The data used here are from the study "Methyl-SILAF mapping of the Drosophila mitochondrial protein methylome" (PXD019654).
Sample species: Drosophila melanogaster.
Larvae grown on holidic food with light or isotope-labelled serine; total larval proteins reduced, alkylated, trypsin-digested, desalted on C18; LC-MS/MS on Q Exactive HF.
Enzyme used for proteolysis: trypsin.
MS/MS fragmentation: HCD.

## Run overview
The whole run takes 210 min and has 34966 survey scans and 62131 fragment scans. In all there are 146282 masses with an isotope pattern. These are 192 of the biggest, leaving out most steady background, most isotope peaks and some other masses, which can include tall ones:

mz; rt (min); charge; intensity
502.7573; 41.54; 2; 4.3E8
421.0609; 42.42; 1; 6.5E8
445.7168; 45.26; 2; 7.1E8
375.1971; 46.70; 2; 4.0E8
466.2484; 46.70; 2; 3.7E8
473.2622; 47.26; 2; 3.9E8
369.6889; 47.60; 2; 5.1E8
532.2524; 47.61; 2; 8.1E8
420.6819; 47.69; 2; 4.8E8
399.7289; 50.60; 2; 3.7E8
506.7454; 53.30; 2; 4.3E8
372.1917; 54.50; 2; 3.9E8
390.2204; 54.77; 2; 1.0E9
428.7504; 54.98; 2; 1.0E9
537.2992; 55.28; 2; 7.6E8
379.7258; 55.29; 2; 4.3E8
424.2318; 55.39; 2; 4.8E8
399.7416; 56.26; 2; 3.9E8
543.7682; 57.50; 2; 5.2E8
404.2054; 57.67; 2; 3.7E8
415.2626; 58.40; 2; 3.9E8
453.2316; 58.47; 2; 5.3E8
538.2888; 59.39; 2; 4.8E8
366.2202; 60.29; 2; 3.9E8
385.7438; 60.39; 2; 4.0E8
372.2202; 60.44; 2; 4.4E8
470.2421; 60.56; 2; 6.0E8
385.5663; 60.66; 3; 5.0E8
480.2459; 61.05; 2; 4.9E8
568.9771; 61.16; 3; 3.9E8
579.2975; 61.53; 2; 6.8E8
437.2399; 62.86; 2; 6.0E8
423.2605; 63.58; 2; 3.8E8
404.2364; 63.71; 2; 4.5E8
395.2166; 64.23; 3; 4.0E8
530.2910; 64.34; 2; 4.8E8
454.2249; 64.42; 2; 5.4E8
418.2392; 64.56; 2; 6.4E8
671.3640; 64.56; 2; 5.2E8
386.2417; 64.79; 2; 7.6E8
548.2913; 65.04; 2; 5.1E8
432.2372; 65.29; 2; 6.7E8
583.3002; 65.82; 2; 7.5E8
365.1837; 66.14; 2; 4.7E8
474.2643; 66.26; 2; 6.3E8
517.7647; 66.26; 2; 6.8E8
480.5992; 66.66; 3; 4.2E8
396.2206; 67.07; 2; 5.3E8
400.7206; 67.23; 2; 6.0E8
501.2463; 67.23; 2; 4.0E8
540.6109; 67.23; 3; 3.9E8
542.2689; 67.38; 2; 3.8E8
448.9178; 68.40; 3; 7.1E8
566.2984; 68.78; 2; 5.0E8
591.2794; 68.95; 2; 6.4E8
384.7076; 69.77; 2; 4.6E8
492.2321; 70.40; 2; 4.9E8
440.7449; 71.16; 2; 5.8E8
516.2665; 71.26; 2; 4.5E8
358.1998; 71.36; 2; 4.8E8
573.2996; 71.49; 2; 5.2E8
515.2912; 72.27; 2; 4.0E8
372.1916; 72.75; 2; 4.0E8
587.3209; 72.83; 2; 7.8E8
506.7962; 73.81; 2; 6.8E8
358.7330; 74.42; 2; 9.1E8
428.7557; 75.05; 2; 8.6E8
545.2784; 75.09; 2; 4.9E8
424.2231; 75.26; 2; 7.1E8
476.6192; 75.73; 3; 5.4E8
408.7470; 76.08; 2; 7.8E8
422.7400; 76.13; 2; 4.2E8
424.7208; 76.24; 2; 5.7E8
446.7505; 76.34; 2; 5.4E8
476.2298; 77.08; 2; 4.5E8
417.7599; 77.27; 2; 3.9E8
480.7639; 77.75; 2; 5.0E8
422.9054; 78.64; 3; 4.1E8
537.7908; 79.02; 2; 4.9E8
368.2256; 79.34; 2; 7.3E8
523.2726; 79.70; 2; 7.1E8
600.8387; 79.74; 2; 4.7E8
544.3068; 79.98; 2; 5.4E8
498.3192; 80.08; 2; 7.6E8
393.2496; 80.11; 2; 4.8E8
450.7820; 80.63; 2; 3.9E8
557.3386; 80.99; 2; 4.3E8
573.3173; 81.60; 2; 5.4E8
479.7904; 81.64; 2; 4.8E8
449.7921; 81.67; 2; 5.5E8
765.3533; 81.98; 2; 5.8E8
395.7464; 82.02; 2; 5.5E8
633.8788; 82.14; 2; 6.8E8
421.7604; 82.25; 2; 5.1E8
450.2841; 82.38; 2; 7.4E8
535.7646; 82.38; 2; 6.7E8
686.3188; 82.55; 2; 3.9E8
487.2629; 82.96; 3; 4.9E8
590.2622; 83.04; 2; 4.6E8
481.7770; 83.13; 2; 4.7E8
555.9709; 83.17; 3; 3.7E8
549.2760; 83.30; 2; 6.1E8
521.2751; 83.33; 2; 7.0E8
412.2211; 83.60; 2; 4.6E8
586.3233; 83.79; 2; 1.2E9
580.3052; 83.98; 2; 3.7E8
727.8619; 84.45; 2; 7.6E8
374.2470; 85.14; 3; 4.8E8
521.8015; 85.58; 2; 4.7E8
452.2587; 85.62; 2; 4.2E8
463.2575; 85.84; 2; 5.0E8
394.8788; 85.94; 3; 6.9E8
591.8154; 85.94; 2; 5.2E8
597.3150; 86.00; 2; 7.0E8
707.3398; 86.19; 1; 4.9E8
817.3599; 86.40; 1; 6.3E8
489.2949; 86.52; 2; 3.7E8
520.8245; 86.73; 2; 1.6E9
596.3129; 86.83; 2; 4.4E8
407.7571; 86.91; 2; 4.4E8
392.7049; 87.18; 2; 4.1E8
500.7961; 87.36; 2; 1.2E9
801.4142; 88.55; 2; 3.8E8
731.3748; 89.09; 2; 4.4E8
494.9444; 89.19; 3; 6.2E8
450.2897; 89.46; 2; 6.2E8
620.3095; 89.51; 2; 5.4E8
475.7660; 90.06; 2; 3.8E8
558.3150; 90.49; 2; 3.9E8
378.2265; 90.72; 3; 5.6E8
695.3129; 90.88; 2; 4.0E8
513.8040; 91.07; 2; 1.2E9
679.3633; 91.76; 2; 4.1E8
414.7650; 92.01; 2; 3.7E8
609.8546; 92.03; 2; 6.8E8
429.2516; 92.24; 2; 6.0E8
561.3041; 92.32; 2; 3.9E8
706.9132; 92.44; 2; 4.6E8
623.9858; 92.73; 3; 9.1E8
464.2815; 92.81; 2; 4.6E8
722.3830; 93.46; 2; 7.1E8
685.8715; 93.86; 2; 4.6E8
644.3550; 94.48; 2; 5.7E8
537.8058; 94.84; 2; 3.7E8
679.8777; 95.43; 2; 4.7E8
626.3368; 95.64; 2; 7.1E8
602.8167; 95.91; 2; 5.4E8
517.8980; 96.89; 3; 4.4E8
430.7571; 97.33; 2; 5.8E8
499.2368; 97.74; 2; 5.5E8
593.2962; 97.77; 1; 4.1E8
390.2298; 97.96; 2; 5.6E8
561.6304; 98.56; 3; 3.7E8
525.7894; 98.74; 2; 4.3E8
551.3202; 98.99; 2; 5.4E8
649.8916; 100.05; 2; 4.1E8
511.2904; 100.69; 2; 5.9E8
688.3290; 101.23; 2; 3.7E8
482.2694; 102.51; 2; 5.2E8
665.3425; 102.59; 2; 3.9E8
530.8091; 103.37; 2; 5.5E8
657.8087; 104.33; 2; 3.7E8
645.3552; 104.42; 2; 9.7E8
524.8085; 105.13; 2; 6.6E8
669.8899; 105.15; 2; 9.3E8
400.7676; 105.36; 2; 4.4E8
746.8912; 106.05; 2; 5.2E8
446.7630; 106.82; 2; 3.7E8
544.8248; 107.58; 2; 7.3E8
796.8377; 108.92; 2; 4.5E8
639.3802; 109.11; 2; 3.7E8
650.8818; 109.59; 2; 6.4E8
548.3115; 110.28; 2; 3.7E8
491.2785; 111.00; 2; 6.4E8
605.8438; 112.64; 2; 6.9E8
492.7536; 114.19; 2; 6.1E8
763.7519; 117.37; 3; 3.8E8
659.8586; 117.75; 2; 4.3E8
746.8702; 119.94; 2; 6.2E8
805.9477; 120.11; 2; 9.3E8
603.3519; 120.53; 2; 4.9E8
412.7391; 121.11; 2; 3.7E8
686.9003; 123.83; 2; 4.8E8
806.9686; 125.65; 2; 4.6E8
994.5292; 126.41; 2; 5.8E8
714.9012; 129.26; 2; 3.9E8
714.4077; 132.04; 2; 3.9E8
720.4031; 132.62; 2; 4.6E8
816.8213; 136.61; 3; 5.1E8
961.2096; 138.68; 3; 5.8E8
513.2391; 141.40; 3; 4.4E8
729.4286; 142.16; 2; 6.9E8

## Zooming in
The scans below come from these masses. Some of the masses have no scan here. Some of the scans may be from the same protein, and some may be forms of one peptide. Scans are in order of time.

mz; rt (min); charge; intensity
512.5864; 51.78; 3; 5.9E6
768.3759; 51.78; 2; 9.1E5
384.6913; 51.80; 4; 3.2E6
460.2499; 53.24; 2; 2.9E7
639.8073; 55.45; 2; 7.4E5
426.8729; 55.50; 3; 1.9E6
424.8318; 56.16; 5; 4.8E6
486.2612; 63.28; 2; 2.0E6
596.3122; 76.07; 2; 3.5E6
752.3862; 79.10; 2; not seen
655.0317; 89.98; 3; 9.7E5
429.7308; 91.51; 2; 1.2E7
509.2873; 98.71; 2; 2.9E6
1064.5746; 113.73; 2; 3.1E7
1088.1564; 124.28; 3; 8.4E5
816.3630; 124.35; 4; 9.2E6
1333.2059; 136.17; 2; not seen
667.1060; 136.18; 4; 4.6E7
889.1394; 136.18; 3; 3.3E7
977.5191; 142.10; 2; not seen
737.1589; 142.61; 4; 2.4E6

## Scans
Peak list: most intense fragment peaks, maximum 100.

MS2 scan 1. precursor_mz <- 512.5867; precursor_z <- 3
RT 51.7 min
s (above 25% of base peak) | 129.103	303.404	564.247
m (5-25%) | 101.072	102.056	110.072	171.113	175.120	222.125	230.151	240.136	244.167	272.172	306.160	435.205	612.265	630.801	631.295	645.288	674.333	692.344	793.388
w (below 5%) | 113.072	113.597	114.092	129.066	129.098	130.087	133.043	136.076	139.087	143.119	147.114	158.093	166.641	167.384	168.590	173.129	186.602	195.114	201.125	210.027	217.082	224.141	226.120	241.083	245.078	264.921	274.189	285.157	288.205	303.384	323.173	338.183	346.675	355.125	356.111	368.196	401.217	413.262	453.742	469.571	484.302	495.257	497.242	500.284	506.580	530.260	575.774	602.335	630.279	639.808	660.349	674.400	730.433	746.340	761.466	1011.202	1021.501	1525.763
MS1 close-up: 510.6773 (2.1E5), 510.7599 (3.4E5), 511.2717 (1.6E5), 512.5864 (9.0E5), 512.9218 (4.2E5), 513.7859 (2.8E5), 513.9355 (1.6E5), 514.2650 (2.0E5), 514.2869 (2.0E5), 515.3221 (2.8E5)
Matched peaks: y1 +R at 175.12, y2 +M at 306.16, y3 +E at 435.21, y4 +E at 564.25, y5 +K at 692.34, y5++ at 346.68, y6 +T at 793.39, y7++ +I at 453.74, y8 +D at 1021.50, y9++ +E at 575.77, y10++ +Q at 639.81, y11+++ +K at 469.57, b5 at 630.28, y1-NH3 at 158.09, y5-H2O at 674.33, y10-H2O++ at 630.80, y10-NH3++ at 631.30, b2-H2O at 240.14, b3-H2O at 368.20, b4-H2O at 497.24, b5-H2O at 612.27, a1 at 102.06, a2 at 230.15, precursor-H2O+++ at 506.58, imm Q at 101.07
Possible sequences:
  EKQEDITKEEMR (99%)

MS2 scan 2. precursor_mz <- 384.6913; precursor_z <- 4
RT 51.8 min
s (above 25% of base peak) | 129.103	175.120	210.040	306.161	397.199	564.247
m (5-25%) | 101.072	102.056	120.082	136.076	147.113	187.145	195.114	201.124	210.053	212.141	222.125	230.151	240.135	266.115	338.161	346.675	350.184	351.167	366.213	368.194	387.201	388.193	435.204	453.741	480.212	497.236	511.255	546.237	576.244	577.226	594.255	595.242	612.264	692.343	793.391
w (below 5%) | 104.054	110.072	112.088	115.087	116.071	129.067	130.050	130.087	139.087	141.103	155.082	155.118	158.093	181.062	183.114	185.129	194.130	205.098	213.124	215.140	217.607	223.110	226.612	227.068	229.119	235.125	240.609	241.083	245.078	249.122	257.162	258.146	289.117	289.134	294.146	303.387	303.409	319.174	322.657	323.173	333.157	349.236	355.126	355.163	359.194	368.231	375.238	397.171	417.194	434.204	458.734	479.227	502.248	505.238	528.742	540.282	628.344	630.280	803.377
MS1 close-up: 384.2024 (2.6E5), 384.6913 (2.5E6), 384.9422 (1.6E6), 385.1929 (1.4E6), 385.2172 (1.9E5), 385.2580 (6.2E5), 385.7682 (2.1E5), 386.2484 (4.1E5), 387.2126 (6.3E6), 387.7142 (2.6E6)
Same neutral mass as scan 1, at another charge and at about the same time. Recurring here: scan 1's y1, y2, y3, y4, y5, y5++, y6 and y7++.
Matched peaks: y1 +R at 175.12, y2 +M at 306.16, y3 +E at 435.20, y4 +E at 564.25, y5 +K at 692.34, y5++ at 346.68, y6 +T at 793.39, y6++ at 397.20, y7++ +I at 453.74, y8++ +D at 511.26, b2 +EK at 258.15, b5 +QED at 630.28, y1-NH3 at 158.09, y2-NH3 at 289.13, y3-H2O at 417.19, y4-H2O at 546.24, y5-NH3++ at 338.16, y6-H2O++ at 388.19, y8-H2O++ at 502.25, b2-H2O at 240.14, b3-H2O at 368.19, b4-H2O at 497.24, b4-H2O++ at 249.12, b5-H2O at 612.26, a1 at 102.06, a2 at 230.15, IT-CO internal at 187.15, DI-CO internal at 201.12, IT internal at 215.14, ED-H2O internal at 227.07, DI internal at 229.12, ED internal at 245.08, KQ internal at 257.16, TKE internal at 359.19, imm Q at 101.07, imm M at 104.05, imm R-NH3 at 112.09
Possible sequences:
  EKQEDITKEEMR (99%)

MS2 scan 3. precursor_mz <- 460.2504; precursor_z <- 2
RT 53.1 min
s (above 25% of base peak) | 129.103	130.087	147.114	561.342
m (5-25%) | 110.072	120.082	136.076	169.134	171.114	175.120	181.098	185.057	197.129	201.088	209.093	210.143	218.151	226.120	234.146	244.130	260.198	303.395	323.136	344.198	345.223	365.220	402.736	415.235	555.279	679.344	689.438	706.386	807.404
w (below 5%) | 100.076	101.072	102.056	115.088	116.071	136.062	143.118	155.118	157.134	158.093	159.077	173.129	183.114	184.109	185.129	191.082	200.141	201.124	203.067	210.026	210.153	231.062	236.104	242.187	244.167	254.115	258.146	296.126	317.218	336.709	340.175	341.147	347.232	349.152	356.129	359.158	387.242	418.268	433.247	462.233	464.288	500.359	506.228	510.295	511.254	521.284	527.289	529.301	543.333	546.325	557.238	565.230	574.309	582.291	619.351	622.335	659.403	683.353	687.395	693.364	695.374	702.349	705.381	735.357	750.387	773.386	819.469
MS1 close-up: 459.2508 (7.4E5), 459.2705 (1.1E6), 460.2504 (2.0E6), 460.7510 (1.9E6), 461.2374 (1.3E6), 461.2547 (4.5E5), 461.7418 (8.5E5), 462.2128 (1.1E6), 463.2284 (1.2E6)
Matched peaks: y1 +K at 147.11, y2 +A at 218.15, y3 +F at 365.22, y4 +V at 464.29, y5 +P at 561.34, y6 +K at 689.44, y6++ at 345.22, y7++ +D at 402.74, b2 +DD at 231.06, b3 +K at 359.16, b5 +PV at 555.28, b6 +F at 702.35, b7 +A at 773.39, y1-H2O at 129.10, y1-NH3 at 130.09, y2-H2O at 200.14, y2-NH3 at 201.12, y6-NH3++ at 336.71, b3-H2O at 341.15, a2 at 203.07, a5 at 527.29, PVF internal at 344.20, PVFA internal at 415.24, imm F at 120.08
Possible sequences:
  DDKPVFAK (99%)

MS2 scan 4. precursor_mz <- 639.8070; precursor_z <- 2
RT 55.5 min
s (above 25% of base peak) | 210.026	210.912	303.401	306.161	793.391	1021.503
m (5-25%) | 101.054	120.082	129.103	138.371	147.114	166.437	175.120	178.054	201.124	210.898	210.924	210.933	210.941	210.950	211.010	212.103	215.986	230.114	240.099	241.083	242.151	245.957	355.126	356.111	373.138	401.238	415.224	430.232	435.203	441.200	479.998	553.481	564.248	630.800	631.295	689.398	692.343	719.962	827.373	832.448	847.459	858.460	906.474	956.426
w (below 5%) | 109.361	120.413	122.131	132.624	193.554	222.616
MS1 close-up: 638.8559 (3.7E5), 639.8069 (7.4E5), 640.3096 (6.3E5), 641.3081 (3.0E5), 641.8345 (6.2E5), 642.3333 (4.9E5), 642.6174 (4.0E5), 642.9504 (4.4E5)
Compared with scan 2, the neutral mass is about 257.14 Da lighter. Recurring here: scan 2's y1, y2, y3, y4, y5 and y6. Moved by the same mass: scan 2's b5 to 373.14 (b3 here).
Matched peaks: y1 +R at 175.12, y2 +M at 306.16, y3 +E at 435.20, y4 +E at 564.25, y5 +K at 692.34, y6 +T at 793.39, y7 +I at 906.47, y8 +D at 1021.50, b3 +QED at 373.14, b2-H2O at 240.10, b2-NH3 at 241.08, b3-H2O at 355.13, b3-NH3 at 356.11, b8-NH3 at 956.43, a2 at 230.11, precursor-H2O++ at 630.80, precursor-NH3++ at 631.30
Possible sequences:
  QEDITKEEMR (99%)

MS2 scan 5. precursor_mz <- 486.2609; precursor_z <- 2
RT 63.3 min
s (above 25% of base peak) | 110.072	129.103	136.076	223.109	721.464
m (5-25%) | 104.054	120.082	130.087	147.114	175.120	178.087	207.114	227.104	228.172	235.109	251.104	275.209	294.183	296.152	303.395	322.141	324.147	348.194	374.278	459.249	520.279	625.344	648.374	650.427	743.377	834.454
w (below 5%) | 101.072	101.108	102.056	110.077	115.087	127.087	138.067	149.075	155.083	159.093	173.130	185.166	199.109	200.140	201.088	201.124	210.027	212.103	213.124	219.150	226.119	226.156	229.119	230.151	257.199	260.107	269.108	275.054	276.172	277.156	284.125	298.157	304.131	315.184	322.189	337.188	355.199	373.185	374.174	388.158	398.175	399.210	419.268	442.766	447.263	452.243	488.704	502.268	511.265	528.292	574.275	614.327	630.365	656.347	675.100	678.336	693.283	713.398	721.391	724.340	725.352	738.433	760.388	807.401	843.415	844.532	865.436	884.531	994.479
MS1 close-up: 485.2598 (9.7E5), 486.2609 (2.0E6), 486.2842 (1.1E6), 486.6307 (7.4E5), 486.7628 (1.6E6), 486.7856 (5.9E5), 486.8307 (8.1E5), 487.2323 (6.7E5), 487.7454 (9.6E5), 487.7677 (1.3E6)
Matched peaks: y1 +K at 147.11, y2 +F at 294.18, y4 +PE at 520.28, y5 +K at 648.37, y6 +W at 834.45, b2 +HW at 324.15, b3 +K at 452.24, b5 +PE at 678.34, y1-H2O at 129.10, y1-NH3 at 130.09, y2-H2O at 276.17, y2-NH3 at 277.16, y4-H2O at 502.27, y5-H2O at 630.37, b6-H2O at 807.40, a2 at 296.15, KPE-H2O internal at 337.19, KPE internal at 355.20, PEF internal at 374.17, imm K at 101.11, imm E at 102.06, imm H at 110.07, imm F at 120.08, imm W at 159.09
Possible sequences:
  HWKPEFK (99%)
Likely co-fragmented peptide: SYAYLVKK, 2+, precursor 486.28. Ions: b2 at 251.10, y2 at 275.21, b3 at 322.14, y3 at 374.28, y5 at 650.43, y6 at 721.46, y7 at 884.53

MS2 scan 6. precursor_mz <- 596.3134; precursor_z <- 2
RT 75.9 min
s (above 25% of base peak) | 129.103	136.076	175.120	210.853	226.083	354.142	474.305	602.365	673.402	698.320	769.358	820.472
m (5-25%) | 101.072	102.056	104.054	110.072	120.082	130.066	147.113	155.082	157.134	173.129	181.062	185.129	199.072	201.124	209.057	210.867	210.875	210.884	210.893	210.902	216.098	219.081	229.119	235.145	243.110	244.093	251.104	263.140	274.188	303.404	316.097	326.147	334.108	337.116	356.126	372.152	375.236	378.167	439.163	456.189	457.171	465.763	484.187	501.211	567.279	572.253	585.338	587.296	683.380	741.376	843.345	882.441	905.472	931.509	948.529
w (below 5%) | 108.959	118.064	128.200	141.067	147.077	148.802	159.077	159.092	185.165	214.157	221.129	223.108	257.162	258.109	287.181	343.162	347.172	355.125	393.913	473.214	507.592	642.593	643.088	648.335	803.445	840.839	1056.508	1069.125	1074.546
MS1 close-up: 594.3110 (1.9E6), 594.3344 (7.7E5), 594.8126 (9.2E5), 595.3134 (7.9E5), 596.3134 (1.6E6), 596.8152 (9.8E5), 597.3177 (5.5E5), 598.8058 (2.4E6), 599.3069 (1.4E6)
Matched peaks: y1 +R at 175.12, y2 +V at 274.19, y3 +T at 375.24, y4 +V at 474.31, y5 +Q at 602.37, y6 +A at 673.40, y7 +F at 820.47, y8 +Q at 948.53, b2 +EN at 244.09, b3 +Q at 372.15, y2-NH3 at 257.16, y5-NH3 at 585.34, y7-NH3 at 803.45, y8-NH3 at 931.51, y8-H2O++ at 465.76, b2-H2O at 226.08, b3-H2O at 354.14, b3-NH3 at 355.13, b4-H2O at 501.21, b5-H2O at 572.25, a1 at 102.06, a2 at 216.10, VT-CO internal at 173.13, VT internal at 201.12, NQ internal at 243.11, QFA internal at 347.17, imm Q at 101.07, imm F at 120.08
Possible sequences:
  ENQFAQVTVR (99%)

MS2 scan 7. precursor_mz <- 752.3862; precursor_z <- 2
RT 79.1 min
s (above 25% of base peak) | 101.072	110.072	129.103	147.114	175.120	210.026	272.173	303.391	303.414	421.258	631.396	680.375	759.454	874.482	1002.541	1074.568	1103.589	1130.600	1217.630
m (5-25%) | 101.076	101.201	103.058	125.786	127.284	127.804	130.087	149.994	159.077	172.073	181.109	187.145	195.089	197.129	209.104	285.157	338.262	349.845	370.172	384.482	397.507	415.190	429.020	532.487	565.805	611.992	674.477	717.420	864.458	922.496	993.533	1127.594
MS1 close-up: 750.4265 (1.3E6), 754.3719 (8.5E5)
Matched peaks: y1 +R at 175.12, y3 +FV at 421.26, y5 +PI at 631.40, y6 +Q at 759.45, y7 +D at 874.48, y8 +Q at 1002.54, y9 +T at 1103.59, y10 +N at 1217.63, b2 +SA at 159.08, imm Q at 101.07
Possible sequences:
  SAQNTQDQPIFVR (99%)

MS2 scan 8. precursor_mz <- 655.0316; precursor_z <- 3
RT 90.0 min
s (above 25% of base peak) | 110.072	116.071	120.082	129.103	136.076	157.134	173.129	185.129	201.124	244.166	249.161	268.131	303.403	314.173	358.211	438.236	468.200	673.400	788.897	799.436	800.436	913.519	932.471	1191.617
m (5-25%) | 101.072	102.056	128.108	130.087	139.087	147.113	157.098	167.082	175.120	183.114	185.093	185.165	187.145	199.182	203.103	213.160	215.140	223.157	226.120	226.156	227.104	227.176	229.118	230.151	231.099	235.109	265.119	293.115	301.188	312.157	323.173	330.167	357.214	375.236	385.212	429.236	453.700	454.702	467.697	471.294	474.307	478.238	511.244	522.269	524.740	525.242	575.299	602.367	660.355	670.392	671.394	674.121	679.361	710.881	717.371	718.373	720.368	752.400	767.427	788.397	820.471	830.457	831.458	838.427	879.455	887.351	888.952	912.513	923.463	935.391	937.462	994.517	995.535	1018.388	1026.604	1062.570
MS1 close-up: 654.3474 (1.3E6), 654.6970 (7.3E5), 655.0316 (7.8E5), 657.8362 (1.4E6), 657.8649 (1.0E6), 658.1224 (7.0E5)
Matched peaks: y1 +R at 175.12, y3 +TV at 375.24, y4 +V at 474.31, y5 +Q at 602.37, y6 +A at 673.40, y7 +F at 820.47, y9 +NQ at 1062.57, y10 +E at 1191.62, y11++ +K at 660.36, y12++ +T at 710.88, y13++ +I at 767.43, b2 +VT at 201.12, b3 +E at 330.17, b4 +V at 429.24, y3-NH3 at 358.21, b2-H2O at 183.11, b3-H2O at 312.16, a2 at 173.13, imm Q at 101.07, imm E at 102.06, imm F at 120.08
Possible sequences:
  VTEVITKENQFAQVTVR via the M+1 peak (99%)

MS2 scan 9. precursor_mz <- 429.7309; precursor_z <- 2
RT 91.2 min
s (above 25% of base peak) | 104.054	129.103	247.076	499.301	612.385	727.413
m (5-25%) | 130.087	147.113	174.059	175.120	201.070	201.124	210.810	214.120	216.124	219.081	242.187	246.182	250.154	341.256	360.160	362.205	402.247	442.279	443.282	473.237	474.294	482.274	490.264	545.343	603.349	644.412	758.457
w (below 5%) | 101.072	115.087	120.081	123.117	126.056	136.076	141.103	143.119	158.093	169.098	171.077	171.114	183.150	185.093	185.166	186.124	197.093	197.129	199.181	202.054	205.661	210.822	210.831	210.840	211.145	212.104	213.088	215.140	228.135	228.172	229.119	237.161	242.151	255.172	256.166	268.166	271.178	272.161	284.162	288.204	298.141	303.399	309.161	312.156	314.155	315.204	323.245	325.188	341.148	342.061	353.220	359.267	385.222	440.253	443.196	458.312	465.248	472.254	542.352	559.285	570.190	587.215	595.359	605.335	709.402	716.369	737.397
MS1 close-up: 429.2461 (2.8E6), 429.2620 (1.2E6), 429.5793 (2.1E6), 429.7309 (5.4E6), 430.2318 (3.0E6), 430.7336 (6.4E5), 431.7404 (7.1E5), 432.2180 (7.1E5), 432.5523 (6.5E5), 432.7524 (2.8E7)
Matched peaks: y1 +R at 175.12, y2 +L at 288.20, y3 +N at 402.25, y4 +P at 499.30, y4++ at 250.15, y5 +L at 612.39, y6 +D at 727.41, b2 +MD at 247.08, b3 +L at 360.16, y1-NH3 at 158.09, y2-NH3 at 271.18, y3-NH3 at 385.22, y4-NH3 at 482.27, y5-NH3 at 595.36, y6-H2O at 709.40, a2 at 219.08, LP-CO internal at 183.15, DL-CO internal at 201.12, LP internal at 211.15, PN internal at 212.10, NL internal at 228.14, DL internal at 229.12, LPN internal at 325.19, imm M at 104.05
Possible sequences:
  MDLPNLR (99%)
Likely co-fragmented peptide: VNVSGLLR, 2+, precursor 429.27. Ions: b2 at 214.12, y4 at 458.31, y5 at 545.34, y6 at 644.41, y7 at 758.46

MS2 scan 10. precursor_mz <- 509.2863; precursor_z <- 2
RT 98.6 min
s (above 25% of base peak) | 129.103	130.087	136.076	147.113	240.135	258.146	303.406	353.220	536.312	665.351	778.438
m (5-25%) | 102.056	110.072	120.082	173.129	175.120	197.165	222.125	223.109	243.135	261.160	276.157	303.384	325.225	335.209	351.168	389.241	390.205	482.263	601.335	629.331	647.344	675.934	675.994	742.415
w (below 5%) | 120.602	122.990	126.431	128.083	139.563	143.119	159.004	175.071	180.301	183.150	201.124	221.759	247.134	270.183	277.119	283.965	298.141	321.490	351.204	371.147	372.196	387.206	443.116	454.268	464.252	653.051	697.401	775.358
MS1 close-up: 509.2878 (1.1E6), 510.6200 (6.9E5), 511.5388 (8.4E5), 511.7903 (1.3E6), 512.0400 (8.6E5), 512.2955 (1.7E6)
Matched peaks: y1 +K at 147.11, y2 +E at 276.16, y3 +L at 389.24, y4 +F at 536.31, y5 +E at 665.35, y6 +L at 778.44, b2 +(pyro)-QK at 240.14, b3 +L at 353.22, b4 +E at 482.26, b5 +F at 629.33, b6 +L at 742.42, y1-H2O at 129.10, y1-NH3 at 130.09, y2-H2O at 258.15, y5-H2O at 647.34, b2-H2O at 222.13, b2-NH3 at 223.11, b3-H2O at 335.21, b4-H2O at 464.25, a3 at 325.23, a4 at 454.27, a5 at 601.34, LE internal at 243.14, FL internal at 261.16, EF internal at 277.12, LEF-H2O internal at 372.20, LEF internal at 390.21, imm E at 102.06, imm F at 120.08
Possible sequences:
  (pyro)-QKLEFLEK (99%)

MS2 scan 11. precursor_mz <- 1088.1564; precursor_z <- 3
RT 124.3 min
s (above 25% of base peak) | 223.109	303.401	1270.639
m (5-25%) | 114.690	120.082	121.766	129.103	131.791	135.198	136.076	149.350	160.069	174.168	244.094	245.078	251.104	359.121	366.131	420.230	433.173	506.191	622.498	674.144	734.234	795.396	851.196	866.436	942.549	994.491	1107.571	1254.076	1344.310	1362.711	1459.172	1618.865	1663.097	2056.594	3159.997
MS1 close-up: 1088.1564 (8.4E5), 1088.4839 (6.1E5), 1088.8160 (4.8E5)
Matched peaks: y4 at 420.23, y7 +HTH at 795.40, y8 +A at 866.44, y9 +Q at 994.49, y10 +I at 1107.57, y11 +Y at 1270.64, b2 +SY at 251.10, b3 +D at 366.13, y1-H2O at 129.10, a2 at 223.11, DEN internal at 359.12, DENF internal at 506.19, imm F at 120.08, imm Y at 136.08
Possible sequences:
  SYDENFSSDDFGAEAQDIYIQAHTHMAAK via the M+1 peak (75%)
  SYDENFSSDDFGAEAQ(deam)DIYIQAHTHMAAK (10%)
Deamidation and a 13C precursor both add about 1 Da.

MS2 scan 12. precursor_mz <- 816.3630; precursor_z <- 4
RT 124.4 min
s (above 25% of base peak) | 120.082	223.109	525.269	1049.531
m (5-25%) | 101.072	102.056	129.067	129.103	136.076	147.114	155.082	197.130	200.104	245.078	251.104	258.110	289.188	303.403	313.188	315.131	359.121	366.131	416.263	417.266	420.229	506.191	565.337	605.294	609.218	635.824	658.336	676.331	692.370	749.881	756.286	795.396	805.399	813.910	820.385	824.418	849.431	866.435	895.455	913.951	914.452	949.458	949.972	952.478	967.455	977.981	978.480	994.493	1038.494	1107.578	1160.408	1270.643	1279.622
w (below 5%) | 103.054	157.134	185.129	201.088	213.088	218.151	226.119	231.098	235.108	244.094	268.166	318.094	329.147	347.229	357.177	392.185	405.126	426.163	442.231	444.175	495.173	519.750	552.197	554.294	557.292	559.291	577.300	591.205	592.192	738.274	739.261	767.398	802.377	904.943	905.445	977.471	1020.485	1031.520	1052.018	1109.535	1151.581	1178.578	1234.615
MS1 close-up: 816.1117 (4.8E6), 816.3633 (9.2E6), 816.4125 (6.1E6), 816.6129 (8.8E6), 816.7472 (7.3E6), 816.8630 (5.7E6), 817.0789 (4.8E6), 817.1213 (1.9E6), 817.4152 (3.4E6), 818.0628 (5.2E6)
Matched peaks: y1 +K at 147.11, y2 +A at 218.15, y3 +A at 289.19, y4 +M at 420.23, y5 +H at 557.29, y6 +T at 658.34, y7 +H at 795.40, y8 +A at 866.44, y9 +Q at 994.49, y10 +I at 1107.58, y10++ at 554.29, y11 +Y at 1270.64, y11++ at 635.82, y12++ +I at 692.37, y13++ +D at 749.88, y14++ +Q at 813.91, y15++ +A at 849.43, y16++ +E at 913.95, y18++ +GA at 977.98, b2 +SY at 251.10, b3 +D at 366.13, b4 +E at 495.17, b5 +N at 609.22, b6 +F at 756.29, b10 at 1160.41, y1-H2O at 129.10, y9-NH3 at 977.47, y14-NH3++ at 805.40, y16-H2O++ at 904.94, y16-NH3++ at 905.45, b5-H2O at 591.21, b5-NH3 at 592.19, b6-H2O at 738.27, b6-NH3 at 739.26, a2 at 223.11, GAE internal at 258.11, IQA internal at 313.19, AQD internal at 315.13, SDD internal at 318.09, EAQ internal at 329.15, QDI internal at 357.18, DEN internal at 359.12, DIY internal at 392.19, SSDD internal at 405.13, EAQD internal at 444.18, DENF internal at 506.19, imm Q at 101.07, imm E at 102.06, imm F at 120.08, imm Y at 136.08, y16++ M+1 at 914.45, y18++ M+1 at 978.48
Possible sequences:
  SYDENFSSDDFGAEAQDIYIQAHTHMAAK via the M+1 peak (99%)

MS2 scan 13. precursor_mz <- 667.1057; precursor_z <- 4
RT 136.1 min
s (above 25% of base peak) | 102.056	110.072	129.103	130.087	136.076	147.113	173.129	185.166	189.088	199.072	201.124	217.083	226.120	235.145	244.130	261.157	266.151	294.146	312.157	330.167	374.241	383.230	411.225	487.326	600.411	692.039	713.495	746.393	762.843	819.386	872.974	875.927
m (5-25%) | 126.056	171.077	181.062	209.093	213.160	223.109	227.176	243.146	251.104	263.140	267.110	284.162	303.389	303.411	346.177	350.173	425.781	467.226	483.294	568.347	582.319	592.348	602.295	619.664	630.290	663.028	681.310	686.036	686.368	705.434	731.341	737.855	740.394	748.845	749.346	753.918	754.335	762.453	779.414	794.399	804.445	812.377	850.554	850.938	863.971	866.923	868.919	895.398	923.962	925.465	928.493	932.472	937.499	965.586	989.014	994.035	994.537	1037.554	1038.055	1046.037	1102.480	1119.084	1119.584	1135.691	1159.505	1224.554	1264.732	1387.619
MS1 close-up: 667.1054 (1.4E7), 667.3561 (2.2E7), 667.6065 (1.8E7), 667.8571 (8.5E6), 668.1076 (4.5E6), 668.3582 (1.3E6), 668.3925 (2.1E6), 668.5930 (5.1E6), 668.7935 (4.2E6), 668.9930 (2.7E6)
Matched peaks: y1 +K at 147.11, y2 +N at 261.16, y3 +L at 374.24, y4 +L at 487.33, y5 +L at 600.41, y6 +I at 713.50, y7 +H at 850.55, y7++ at 425.78, y8 +D at 965.59, y8++ at 483.29, y10 +GL at 1135.69, y10++ at 568.35, y11 +E at 1264.73, y13++ +NQ at 753.92, y14++ +T at 804.45, y15++ +H at 872.97, y15+++ at 582.32, y16++ +E at 937.50, y17++ +L at 994.04, y17+++ at 663.03, y18++ +S at 1037.55, y18+++ at 692.04, y19++ +Y at 1119.08, y19+++ at 746.39, y20+++ +V at 779.41, b2 +ES at 217.08, b3 +L at 330.17, y1-H2O at 129.10, y1-NH3 at 130.09, y2-H2O at 243.15, y2-NH3 at 244.13, y15-H2O++ at 863.97, y16-H2O++ at 928.49, b2-H2O at 199.07, b3-H2O at 312.16, b4-H2O at 411.23, a1 at 102.06, a2 at 189.09, SL-CO internal at 173.13, LV-CO internal at 185.17, SL internal at 201.12, LV internal at 213.16, YS-CO internal at 223.11, IL internal at 227.18, VY-CO internal at 235.15, YS internal at 251.10, VY internal at 263.14, EH internal at 267.11, VYS internal at 350.17, SLEH internal at 467.23, imm H at 110.07, imm Y at 136.08, y17++ M+1 at 994.54, y18++ M+1 at 1038.06, y19++ M+1 at 1119.58
Possible sequences:
  ESLVYSLEHTNQEGLDHILLLNK (99%)

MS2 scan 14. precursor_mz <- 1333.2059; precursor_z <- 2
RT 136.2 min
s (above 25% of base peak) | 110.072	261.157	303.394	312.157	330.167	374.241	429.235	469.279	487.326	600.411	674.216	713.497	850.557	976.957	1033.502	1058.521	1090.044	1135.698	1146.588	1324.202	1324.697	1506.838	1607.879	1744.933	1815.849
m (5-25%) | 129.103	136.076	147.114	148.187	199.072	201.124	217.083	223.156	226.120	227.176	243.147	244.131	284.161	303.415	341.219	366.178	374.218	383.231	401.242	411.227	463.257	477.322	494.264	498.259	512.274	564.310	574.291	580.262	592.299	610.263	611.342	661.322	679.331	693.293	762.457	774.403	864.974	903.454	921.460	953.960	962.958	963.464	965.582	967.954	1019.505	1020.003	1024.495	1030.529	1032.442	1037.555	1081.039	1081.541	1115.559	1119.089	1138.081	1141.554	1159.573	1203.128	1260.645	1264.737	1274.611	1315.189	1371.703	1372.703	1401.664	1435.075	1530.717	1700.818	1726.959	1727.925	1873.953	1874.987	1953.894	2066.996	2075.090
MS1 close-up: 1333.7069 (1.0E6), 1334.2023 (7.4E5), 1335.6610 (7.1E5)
Same neutral mass as scan 13, in a different charge state and at about the same time. The peaks in common include that scan's y5, y6, y7, y8, y10, y11, y18++ and y19++.
Matched peaks: y1 +K at 147.11, y2 +N at 261.16, y3 +L at 374.24, y4 +L at 487.33, y5 +L at 600.41, y6 +I at 713.50, y7 +H at 850.56, y8 +D at 965.58, y10 +GL at 1135.70, y11 +E at 1264.74, y13 +NQ at 1506.84, y14 +T at 1607.88, y15 +H at 1744.93, y18++ +SLE at 1037.56, y19++ +Y at 1119.09, b2 +ES at 217.08, b3 +L at 330.17, b4 +V at 429.24, b5 +Y at 592.30, b6 +S at 679.33, b8 +LE at 921.46, b9 +H at 1058.52, b10 +T at 1159.57, b12 +NQ at 1401.66, b13 +E at 1530.72, b15 +GL at 1700.82, b16 +D at 1815.85, b17++ +H at 976.96, b18++ +I at 1033.50, b19++ +L at 1090.04, b20++ +L at 1146.59, b21++ +L at 1203.13, y1-H2O at 129.10, y2-H2O at 243.15, y2-NH3 at 244.13, y15-NH3 at 1727.93, b2-H2O at 199.07, b3-H2O at 312.16, b4-H2O at 411.23, b5-H2O at 574.29, b6-H2O at 661.32, b7-H2O at 774.40, b8-H2O at 903.45, b10-H2O at 1141.55, b17-H2O++ at 967.95, b18-H2O++ at 1024.50, b19-H2O++ at 1081.04, b19-NH3++ at 1081.54, b20-NH3++ at 1138.08, a4 at 401.24, a5 at 564.31, a9 at 1030.53, precursor-H2O++ at 1324.20, precursor-NH3++ at 1324.70, SL internal at 201.12, IL internal at 227.18, LLN internal at 341.22, LDH internal at 366.18, SLVY internal at 463.26, HILL internal at 477.32, imm H at 110.07, imm Y at 136.08
Possible sequences:
  ESLVYSLEHTNQEGLDHILLLNK (99%)

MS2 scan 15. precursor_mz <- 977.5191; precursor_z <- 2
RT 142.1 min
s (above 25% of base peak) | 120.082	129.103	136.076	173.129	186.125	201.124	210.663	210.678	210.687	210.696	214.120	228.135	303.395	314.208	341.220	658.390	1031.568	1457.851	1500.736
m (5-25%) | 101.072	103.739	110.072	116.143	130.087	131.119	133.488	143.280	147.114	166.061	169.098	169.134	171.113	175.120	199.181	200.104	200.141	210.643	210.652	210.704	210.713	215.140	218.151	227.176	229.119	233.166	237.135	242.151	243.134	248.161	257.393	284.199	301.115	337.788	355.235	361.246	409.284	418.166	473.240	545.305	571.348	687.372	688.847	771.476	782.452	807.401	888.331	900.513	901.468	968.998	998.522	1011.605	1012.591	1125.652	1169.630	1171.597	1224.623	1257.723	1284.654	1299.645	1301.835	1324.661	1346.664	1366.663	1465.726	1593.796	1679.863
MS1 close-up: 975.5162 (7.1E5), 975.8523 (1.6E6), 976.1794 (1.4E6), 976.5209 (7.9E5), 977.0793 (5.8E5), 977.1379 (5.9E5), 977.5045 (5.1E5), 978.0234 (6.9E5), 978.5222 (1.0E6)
Matched peaks: y1 +K at 147.11, y2 +T at 248.16, y3 +L at 361.25, y12 at 1284.65, y14 +SE at 1500.74, b2 +LN at 228.14, b3 +L at 341.22, b14 at 1465.73, b15 +Q at 1593.80, y1-H2O at 129.10, y1-NH3 at 130.09, a2 at 200.14, AVA internal at 242.15, LLS internal at 314.21, imm Q at 101.07, imm F at 120.08
Possible sequences:
  LNLLSEDFAQAVAAQLTK + a sodium ion in place of a proton (+21.982 Da) (site open) (90%)

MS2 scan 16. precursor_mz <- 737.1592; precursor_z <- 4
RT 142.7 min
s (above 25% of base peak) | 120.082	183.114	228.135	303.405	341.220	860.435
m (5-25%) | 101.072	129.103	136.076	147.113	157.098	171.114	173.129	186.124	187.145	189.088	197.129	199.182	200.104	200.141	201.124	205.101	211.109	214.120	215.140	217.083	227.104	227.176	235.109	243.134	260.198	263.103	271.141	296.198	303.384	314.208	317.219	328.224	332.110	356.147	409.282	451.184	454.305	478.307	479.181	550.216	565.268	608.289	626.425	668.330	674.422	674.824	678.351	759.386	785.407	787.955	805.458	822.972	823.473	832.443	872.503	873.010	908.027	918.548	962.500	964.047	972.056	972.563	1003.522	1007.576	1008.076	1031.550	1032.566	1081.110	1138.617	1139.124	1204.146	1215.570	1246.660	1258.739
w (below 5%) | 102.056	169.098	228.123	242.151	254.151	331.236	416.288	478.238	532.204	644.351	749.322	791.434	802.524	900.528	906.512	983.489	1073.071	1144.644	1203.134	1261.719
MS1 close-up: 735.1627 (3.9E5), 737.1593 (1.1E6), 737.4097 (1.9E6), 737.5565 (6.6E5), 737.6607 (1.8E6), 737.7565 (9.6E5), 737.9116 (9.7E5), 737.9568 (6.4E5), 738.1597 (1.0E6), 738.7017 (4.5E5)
Matched peaks: y2 +KL at 260.20, y3 +A at 331.24, y4 +F at 478.31, y6 +PV at 674.42, y7 +K at 802.52, y11 at 1261.72, y15++ at 822.97, y16++ +V at 872.50, y17++ +A at 908.03, y18++ +Q at 972.06, y19++ +A at 1007.58, y20++ +F at 1081.11, y21++ +D at 1138.62, y22++ +E at 1203.13, y23++ +S at 1246.66, b2 +LN at 228.14, b3 +L at 341.22, b4 +L at 454.31, b7 +SED at 785.41, b9 +FA at 1003.52, y3-NH3 at 314.21, y8-NH3 at 900.53, b2-NH3 at 211.11, a2 at 200.14, AVA internal at 242.15, AQA internal at 271.14, SED internal at 332.11, SEDF internal at 479.18, imm Q at 101.07, imm E at 102.06, imm F at 120.08, y15++ M+1 at 823.47, y16++ M+1 at 873.01, y18++ M+1 at 972.56, y19++ M+1 at 1008.08, y21++ M+1 at 1139.12
Possible sequences:
  LNLLSEDFAQAVAAQLTKDDKPVFAKL (99%)

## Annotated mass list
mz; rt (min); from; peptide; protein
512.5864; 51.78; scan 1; EKQEDITKEEMR; mRpL45
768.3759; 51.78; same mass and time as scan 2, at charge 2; EKQEDITKEEMR; mRpL45
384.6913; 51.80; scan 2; EKQEDITKEEMR; mRpL45
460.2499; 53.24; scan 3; DDKPVFAK; Delta(3,5)-Delta(2,4)-dienoyl-CoA isomerase, mitochondrial (Q9W5W8)
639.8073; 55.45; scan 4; QEDITKEEMR; mRpL45
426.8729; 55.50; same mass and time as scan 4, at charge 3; QEDITKEEMR; mRpL45
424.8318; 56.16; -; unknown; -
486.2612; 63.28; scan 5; HWKPEFK; mRpL45
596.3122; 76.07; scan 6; ENQFAQVTVR; mRpL45
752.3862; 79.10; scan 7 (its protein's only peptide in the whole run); SAQNTQDQPIFVR; tobi (rests on one peptide)
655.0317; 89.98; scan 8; VTEVITKENQFAQVTVR via the M+1 peak; mRpL45
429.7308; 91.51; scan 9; MDLPNLR; mRpL45
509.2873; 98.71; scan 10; (pyro)-QKLEFLEK; mRpL45
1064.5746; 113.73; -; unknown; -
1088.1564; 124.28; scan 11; SYDENFSSDDFGAEAQDIYIQAHTHMAAK via the M+1 peak (uncertain); mRpL45
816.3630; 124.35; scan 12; SYDENFSSDDFGAEAQDIYIQAHTHMAAK via the M+1 peak; mRpL45
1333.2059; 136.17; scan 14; ESLVYSLEHTNQEGLDHILLLNK; Delta(3,5)-Delta(2,4)-dienoyl-CoA isomerase, mitochondrial (Q9W5W8)
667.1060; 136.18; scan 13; ESLVYSLEHTNQEGLDHILLLNK; Delta(3,5)-Delta(2,4)-dienoyl-CoA isomerase, mitochondrial (Q9W5W8)
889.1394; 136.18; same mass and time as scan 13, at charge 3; ESLVYSLEHTNQEGLDHILLLNK; Delta(3,5)-Delta(2,4)-dienoyl-CoA isomerase, mitochondrial (Q9W5W8)
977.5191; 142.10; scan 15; LNLLSEDFAQAVAAQLTK, carrying a sodium ion in place of a proton (+21.982 Da) at an undetermined site; Delta(3,5)-Delta(2,4)-dienoyl-CoA isomerase, mitochondrial (Q9W5W8)
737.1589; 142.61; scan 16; LNLLSEDFAQAVAAQLTKDDKPVFAKL; Delta(3,5)-Delta(2,4)-dienoyl-CoA isomerase, mitochondrial (Q9W5W8)

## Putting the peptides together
- Scans 1, 2, 4, 5, 6, 8, 9, 10, 11 and 12: 8 peptides of Large ribosomal subunit protein mL45 (mRpL45, Q9VCX3). These scans cover residues 54-60, 70-88, 138-145, 158-186 and 230-246 of its 361 residues.
- Scans 3, 13, 14, 15 and 16: 4 peptides of Delta(3,5)-Delta(2,4)-dienoyl-CoA isomerase, mitochondrial (Dmel\CG9577, Q9W5W8). These scans cover residues 263-312 of its 312 residues.